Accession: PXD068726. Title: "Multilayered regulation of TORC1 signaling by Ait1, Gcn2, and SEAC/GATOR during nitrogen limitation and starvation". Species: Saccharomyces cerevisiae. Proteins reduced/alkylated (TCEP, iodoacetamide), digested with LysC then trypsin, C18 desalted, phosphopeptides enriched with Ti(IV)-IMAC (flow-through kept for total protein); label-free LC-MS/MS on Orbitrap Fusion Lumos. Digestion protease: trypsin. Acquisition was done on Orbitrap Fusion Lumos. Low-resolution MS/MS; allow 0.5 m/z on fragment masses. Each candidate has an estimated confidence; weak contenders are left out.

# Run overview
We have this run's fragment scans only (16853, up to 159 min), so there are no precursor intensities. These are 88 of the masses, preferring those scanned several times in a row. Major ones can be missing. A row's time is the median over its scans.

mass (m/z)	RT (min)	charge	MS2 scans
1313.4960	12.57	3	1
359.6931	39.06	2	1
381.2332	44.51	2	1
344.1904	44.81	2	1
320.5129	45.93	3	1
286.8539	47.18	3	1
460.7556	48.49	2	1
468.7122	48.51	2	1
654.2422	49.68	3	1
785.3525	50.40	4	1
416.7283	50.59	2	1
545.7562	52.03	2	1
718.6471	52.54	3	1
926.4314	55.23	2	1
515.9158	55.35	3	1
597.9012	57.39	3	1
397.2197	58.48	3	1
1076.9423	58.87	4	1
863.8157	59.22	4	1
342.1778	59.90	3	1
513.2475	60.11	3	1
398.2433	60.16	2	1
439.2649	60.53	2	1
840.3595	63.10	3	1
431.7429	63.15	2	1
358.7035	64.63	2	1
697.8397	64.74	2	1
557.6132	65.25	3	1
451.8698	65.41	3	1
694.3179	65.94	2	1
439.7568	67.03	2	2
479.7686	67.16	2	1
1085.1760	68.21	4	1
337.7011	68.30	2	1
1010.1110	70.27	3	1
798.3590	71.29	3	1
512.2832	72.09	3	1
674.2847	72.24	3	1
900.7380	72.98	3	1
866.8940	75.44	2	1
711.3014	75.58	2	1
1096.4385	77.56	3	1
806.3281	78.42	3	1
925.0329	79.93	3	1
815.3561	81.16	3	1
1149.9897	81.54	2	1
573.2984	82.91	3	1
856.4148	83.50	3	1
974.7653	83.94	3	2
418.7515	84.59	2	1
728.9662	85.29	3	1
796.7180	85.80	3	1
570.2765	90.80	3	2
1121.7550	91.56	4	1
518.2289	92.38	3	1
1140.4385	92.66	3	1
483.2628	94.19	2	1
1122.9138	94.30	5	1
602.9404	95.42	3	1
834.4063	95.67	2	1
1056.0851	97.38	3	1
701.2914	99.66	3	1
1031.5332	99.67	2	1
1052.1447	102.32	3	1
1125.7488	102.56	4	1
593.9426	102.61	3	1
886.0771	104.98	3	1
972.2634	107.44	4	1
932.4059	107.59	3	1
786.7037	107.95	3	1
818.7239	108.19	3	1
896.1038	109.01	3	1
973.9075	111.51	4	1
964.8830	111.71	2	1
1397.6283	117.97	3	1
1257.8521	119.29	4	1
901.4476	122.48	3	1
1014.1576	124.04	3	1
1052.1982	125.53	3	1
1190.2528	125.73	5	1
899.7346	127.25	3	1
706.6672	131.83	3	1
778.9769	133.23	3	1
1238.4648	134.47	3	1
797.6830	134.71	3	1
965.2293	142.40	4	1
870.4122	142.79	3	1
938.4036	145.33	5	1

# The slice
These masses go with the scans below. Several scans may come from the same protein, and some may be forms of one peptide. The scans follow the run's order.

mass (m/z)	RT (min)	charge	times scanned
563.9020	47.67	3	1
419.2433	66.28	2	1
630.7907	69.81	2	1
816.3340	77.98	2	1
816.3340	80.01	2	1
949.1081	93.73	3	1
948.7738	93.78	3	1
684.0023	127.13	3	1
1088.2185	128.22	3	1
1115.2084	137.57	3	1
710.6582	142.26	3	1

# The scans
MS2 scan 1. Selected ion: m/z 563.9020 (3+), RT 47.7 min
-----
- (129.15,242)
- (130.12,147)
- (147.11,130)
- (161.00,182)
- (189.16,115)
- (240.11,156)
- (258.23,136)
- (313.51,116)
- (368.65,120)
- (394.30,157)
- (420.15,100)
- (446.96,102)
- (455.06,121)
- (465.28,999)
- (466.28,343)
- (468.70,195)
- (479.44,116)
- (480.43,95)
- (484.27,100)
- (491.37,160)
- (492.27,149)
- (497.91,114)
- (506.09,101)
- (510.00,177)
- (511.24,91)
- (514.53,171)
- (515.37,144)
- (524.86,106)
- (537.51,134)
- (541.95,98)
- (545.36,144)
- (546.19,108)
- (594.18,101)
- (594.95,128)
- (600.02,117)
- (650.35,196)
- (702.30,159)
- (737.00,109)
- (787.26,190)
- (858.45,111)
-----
Annotated peaks:
mz,ion
129.15,y1-H2O
147.11,y1
161.00,a2
189.16,b2
258.23,y2-H2O or b3-H3PO4
394.30,y7^2
420.15,y4
537.51,y10^2
594.18,y11^2
650.35,y6
702.30,y13-H3PO4^2
787.26,y7
858.45,y8
Possible sequences: {"TSS(ph)FNNTAHETGSEK": "80%", "TSSFNNT(ph)AHETGSEK": "10%"}
These differ only in where the modification sits.

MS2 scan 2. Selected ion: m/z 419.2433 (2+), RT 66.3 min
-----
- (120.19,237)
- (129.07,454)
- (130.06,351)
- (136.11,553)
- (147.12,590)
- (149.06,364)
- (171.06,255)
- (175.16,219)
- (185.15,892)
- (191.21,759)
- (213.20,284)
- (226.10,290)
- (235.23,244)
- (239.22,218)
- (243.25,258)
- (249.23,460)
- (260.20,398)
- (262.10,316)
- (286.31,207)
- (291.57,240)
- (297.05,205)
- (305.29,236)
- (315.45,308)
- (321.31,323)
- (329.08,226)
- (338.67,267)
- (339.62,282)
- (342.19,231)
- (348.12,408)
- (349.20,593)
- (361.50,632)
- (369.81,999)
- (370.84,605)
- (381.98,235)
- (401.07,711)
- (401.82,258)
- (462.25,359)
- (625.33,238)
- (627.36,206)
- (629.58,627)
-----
Annotated peaks:
mz,ion
129.07,y1-H2O
136.11,Imm-Y
147.12,y1
185.15,a2
213.20,b2
262.10,y2
348.12,a3
349.20,y3
462.25,y4
625.33,y5
Possible sequences: {"IVYISDK": "99%"}

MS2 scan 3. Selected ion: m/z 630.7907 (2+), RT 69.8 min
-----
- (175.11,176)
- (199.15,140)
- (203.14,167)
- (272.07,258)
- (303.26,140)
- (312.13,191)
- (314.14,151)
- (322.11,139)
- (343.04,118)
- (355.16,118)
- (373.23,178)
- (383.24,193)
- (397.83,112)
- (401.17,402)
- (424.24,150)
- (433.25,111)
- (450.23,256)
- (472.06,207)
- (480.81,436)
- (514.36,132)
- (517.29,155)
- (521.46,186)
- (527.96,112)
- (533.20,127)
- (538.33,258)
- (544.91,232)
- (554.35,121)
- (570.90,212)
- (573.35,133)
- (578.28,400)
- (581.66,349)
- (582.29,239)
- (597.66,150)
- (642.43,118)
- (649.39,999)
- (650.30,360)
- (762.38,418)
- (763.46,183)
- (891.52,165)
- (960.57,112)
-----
Annotated peaks:
mz,ion
175.11,a2
203.14,b2
272.07,b3-H3PO4
303.26,y2
401.17,b4-H3PO4
433.25,y3-NH3
450.23,y3
480.81,y8-H3PO4^2
538.33,y9-H3PO4^2
578.28,y4
581.66,parent-H3PO4^2
649.39,y5
650.30,y5 isotope
762.38,y6
763.46,y6 isotope
891.52,y7
960.57,y8-H3PO4
Possible sequences: {"SDS(ph)EIAQFRK": "99%"}

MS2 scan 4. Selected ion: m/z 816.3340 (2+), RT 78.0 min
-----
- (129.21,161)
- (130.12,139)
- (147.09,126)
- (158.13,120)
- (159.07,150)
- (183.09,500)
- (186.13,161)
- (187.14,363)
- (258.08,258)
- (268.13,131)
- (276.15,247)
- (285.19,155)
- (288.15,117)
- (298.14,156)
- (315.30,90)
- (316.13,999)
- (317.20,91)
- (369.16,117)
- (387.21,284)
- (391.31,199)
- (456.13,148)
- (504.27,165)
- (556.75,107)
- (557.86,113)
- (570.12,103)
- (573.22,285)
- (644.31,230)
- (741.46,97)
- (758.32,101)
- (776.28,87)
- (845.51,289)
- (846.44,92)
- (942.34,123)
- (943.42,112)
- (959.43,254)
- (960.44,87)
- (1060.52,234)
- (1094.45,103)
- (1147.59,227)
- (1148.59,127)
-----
Annotated peaks:
mz,ion
129.21,y1-H2O
147.09,y1
183.09,b2-H2O
258.08,y2-H2O
276.15,y2
288.15,a3
298.14,b3-H2O
316.13,b3
369.16,b4-H2O
387.21,b4
391.31,y3
456.13,b5-H2O
504.27,y4
573.22,y5-H3PO4
644.31,y6-H3PO4
758.32,b8-H2O or y7-H3PO4
776.28,b8
845.51,y8-H3PO4
846.44,y8-H3PO4 isotope
943.42,y8 or b10-H2O
959.43,y9-H3PO4
960.44,y9-H3PO4 isotope
1060.52,y10-H3PO4
1147.59,y11-H3PO4
1148.59,y11-H3PO4 isotope
Possible sequences: {"(ac)-SADASTNSNAS(ph)LDEK": "80%", "(ac)-SADASTNS(ph)NASLDEK": "15%"}
These differ only in where the modification sits.

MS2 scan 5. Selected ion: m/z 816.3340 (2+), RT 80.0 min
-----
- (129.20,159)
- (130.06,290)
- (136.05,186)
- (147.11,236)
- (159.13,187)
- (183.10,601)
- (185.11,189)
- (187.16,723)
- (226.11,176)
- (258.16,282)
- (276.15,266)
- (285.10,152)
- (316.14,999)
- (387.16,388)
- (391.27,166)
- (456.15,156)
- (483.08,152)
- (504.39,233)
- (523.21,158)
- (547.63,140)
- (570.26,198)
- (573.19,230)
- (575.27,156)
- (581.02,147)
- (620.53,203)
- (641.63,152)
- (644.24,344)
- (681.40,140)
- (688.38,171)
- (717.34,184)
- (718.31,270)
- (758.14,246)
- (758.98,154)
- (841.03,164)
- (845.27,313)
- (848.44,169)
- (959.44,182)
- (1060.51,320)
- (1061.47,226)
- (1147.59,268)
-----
Annotated peaks:
mz,ion
129.20,y1-H2O
130.06,b1
147.11,y1
183.10,b2-H2O
258.16,y2-H2O
276.15,y2
316.14,b3
387.16,b4
391.27,y3
456.15,b5-H2O
504.39,y4
573.19,y5-H3PO4
575.27,b6
644.24,y6-H3PO4
845.27,y8-H3PO4
959.44,y9-H3PO4
1060.51,y10-H3PO4
1061.47,y10-H3PO4 isotope
1147.59,y11-H3PO4
Possible sequences: {"(ac)-SADASTNSNAS(ph)LDEK": "85%", "(ac)-SADASTNS(ph)NASLDEK": "15%"}
These differ only in where the modification sits.

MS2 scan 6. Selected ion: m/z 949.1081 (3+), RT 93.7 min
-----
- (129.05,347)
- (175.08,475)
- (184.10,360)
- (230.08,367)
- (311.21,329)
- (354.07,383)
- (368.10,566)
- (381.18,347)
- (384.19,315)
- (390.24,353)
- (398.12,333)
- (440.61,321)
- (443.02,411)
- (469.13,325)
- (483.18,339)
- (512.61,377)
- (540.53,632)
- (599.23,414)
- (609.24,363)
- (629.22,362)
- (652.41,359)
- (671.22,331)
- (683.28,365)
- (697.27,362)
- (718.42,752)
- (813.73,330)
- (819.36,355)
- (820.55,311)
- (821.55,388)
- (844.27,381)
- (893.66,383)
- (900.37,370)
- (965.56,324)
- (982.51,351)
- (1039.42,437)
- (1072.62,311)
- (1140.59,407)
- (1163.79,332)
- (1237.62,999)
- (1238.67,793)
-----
Annotated peaks:
mz,ion
175.08,y1
390.24,y3
599.23,b7
718.42,y6
813.73,y15^2
819.36,y7
982.51,y8
1039.42,y9
1140.59,y10
1237.62,y11
1238.67,y11 isotope
Possible sequences: {"LNSAAAAAAAAAS(ph)PSNSTPTGYTAEQQSR isolated at M+1": "50%", "LNSAAAAAAAAASPSNST(ph)PTGYTAEQQSR isolated at M+1": "15%", "LNS(ph)AAAAAAAAASPSNSTPTGYTAEQQSR isolated at M+1": "10%", "LNSAAAAAAAAASPSNS(ph)TPTGYTAEQQSR isolated at M+1": "5%", "other": "20%"}
These differ only in where the modification sits.

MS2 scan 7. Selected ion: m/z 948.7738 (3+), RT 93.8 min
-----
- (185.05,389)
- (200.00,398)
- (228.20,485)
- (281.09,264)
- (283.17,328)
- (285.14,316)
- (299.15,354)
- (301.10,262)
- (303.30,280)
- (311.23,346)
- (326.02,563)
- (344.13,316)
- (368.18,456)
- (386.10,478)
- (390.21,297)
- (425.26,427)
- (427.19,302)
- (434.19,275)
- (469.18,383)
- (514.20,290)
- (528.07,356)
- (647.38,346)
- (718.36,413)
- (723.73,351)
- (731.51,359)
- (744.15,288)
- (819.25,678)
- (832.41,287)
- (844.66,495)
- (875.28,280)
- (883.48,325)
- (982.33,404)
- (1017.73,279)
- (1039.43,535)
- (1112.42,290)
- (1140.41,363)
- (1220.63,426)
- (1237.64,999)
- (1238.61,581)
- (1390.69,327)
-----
Annotated peaks:
mz,ion
200.00,a2
228.20,b2
386.10,b4
390.21,y3
528.07,b6
647.38,y5
718.36,y6
819.25,y7
883.48,b11
982.33,y8
1039.43,y9
1140.41,y10
1237.64,y11
1238.61,y11 isotope
Possible sequences: {"LNSAAAAAAAAAS(ph)PSNSTPTGYTAEQQSR": "45%", "LNSAAAAAAAAASPSNST(ph)PTGYTAEQQSR": "20%", "LNSAAAAAAAAASPS(ph)NSTPTGYTAEQQSR": "10%", "LNSAAAAAAAAASPSNS(ph)TPTGYTAEQQSR": "10%"}
These differ only in where the modification sits.

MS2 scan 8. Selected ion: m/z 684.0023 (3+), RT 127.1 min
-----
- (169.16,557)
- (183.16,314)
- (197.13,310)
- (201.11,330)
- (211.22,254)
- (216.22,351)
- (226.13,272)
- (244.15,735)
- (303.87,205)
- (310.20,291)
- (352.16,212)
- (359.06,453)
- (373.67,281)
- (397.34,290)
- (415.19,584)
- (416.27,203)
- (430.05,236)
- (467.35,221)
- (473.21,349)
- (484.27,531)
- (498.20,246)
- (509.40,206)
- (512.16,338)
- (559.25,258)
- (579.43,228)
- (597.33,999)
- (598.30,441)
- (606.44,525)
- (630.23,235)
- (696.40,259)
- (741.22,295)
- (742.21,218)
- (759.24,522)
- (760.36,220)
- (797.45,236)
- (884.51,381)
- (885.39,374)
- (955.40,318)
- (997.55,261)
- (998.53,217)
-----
Annotated peaks:
mz,ion
216.22,a2
226.13,b2-H2O
244.15,b2
359.06,b3
415.19,y4
416.27,y4 isotope
484.27,y5-H3PO4
559.25,b5
597.33,y6-H3PO4 or y12-H3PO4^2
630.23,b6
696.40,y7-H3PO4
741.22,b7-H2O
759.24,b7
760.36,b7 isotope
797.45,y8-H3PO4 or y16-H3PO4^2
955.40,b9
997.55,y10-H3PO4
Possible sequences: {"NEDVTAEPVLSTVLS(ph)PNGK": "98%"}

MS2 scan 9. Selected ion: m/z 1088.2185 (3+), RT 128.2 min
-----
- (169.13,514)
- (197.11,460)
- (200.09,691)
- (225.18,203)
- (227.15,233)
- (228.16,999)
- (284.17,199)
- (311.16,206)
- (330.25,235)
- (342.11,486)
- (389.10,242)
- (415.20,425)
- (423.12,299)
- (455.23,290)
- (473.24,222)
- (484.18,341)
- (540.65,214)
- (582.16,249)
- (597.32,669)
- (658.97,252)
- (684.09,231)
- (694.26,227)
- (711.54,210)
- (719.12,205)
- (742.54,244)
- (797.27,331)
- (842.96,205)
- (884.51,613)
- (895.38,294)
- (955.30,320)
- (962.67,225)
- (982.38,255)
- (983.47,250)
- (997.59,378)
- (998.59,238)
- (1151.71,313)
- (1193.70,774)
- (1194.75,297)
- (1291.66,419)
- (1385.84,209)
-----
Annotated peaks:
mz,ion
200.09,a2
228.16,b2
342.11,b3
415.20,y4
455.23,b4
484.18,y5-H3PO4
582.16,y5
597.32,y6-H3PO4
884.51,y9-H3PO4
895.38,y8
982.38,y9
997.59,y10-H3PO4
998.59,y10-H3PO4 isotope
1193.70,y12-H3PO4
1194.75,y12-H3PO4 isotope
1291.66,y12
Possible sequences: {"NLNITSEAEIKNEDVTAEPVLSTVLS(ph)PNGK": "90%"}

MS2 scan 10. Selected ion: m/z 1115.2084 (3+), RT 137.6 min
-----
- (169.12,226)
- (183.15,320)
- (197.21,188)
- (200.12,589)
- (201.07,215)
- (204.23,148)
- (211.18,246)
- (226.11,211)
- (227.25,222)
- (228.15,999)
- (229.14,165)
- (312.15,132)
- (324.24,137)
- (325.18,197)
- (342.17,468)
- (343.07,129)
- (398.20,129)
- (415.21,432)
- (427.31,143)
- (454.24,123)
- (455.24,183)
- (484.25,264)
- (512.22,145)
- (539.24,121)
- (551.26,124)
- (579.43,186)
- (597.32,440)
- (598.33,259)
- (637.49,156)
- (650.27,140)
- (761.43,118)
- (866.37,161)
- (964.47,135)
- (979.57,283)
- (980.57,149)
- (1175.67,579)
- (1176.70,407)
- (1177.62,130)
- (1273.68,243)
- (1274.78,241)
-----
Annotated peaks:
mz,ion
200.12,a2
204.23,y2
211.18,b2-NH3
228.15,b2
324.24,b3-H2O
325.18,b3-NH3
342.17,b3
415.21,y4
427.31,a4
455.24,b4
484.25,y5-H3PO4
539.24,y10-H3PO4^2 or b5-NH3
597.32,y6-H3PO4
637.49,y12-H3PO4^2
964.47,y9-H3PO4
1175.67,b22-H3PO4^2 or y10
1273.68,y12-H3PO4
1274.78,y12-H3PO4 isotope
Possible sequences: {"NLNITSEAEIKNEDVTAEPVLS(ph)TVLS(ph)PNGK isolated at M+1": "70%", "NLNITSEAEIKNEDVTAEPVLST(ph)VLS(ph)PNGK isolated at M+1": "20%"}
These differ only in where the modification sits.

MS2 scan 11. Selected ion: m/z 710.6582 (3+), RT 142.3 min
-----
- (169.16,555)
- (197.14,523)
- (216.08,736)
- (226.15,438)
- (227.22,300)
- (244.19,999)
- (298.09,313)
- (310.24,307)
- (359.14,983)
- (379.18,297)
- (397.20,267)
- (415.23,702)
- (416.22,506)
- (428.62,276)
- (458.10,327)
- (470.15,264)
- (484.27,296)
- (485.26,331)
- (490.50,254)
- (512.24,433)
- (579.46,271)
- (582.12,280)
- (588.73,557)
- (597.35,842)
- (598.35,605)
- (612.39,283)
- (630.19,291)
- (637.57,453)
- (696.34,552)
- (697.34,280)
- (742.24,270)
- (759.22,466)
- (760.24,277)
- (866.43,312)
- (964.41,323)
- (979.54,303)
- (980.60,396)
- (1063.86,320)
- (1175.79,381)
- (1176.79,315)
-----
Against scan 8, the neutral mass is about 79.97 Da heavier. Recurring here: that scan's b2, b3, b6, b7 and y4.
Annotated peaks:
mz,ion
216.08,a2
244.19,b2
359.14,b3
397.20,y4-H2O
415.23,y4
428.62,b8^2
458.10,b4
484.27,y5-H3PO4
579.46,y10-H2O^2
582.12,y5
588.73,y10^2 or y11-H3PO4^2
597.35,y6-H3PO4
612.39,b6-H2O
630.19,b6
637.57,y12-H3PO4^2 or y11^2
696.34,y7-H3PO4
697.34,y7-H3PO4 isotope
742.24,b7-NH3 or y13-H2O^2
759.22,b7
760.24,b7 isotope
Possible sequences: {"NEDVTAEPVLS(ph)TVLS(ph)PNGK": "65%", "NEDVTAEPVLST(ph)VLS(ph)PNGK": "30%"}
These differ only in where the modification sits.

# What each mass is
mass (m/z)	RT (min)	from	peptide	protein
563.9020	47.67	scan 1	TSS(ph)FNNTAHETGSEK (site uncertain)	IRA2
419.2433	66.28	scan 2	IVYISDK	DAL5
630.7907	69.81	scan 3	SDS(ph)EIAQFRK	DBP2
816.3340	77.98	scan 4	(ac)-SADASTNSNAS(ph)LDEK (site uncertain)	DAL5
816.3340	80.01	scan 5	(ac)-SADASTNSNAS(ph)LDEK (site uncertain)	DAL5
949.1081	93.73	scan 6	LNSAAAAAAAAAS(ph)PSNSTPTGYTAEQQSR isolated at M+1 (site uncertain)	IRA2
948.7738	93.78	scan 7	LNSAAAAAAAAAS(ph)PSNSTPTGYTAEQQSR (site uncertain)	IRA2
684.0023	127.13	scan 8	NEDVTAEPVLSTVLS(ph)PNGK	DAL5
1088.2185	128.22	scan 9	NLNITSEAEIKNEDVTAEPVLSTVLS(ph)PNGK	DAL5
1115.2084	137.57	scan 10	NLNITSEAEIKNEDVTAEPVLS(ph)TVLS(ph)PNGK isolated at M+1 (site uncertain)	DAL5
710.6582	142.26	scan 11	NEDVTAEPVLS(ph)TVLS(ph)PNGK (site uncertain)	DAL5

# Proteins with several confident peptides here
- Scans 1, 6 and 7: 2 peptides of Inhibitory regulator protein IRA2 (IRA2, P19158). These scans cover residues 517-545 and 629-643 of its 3079 residues.
- Scans 2, 4, 5, 8, 9, 10 and 11: 4 peptides of Allantoate permease (DAL5, P15365). These scans cover residues 2-53 of its 543 residues.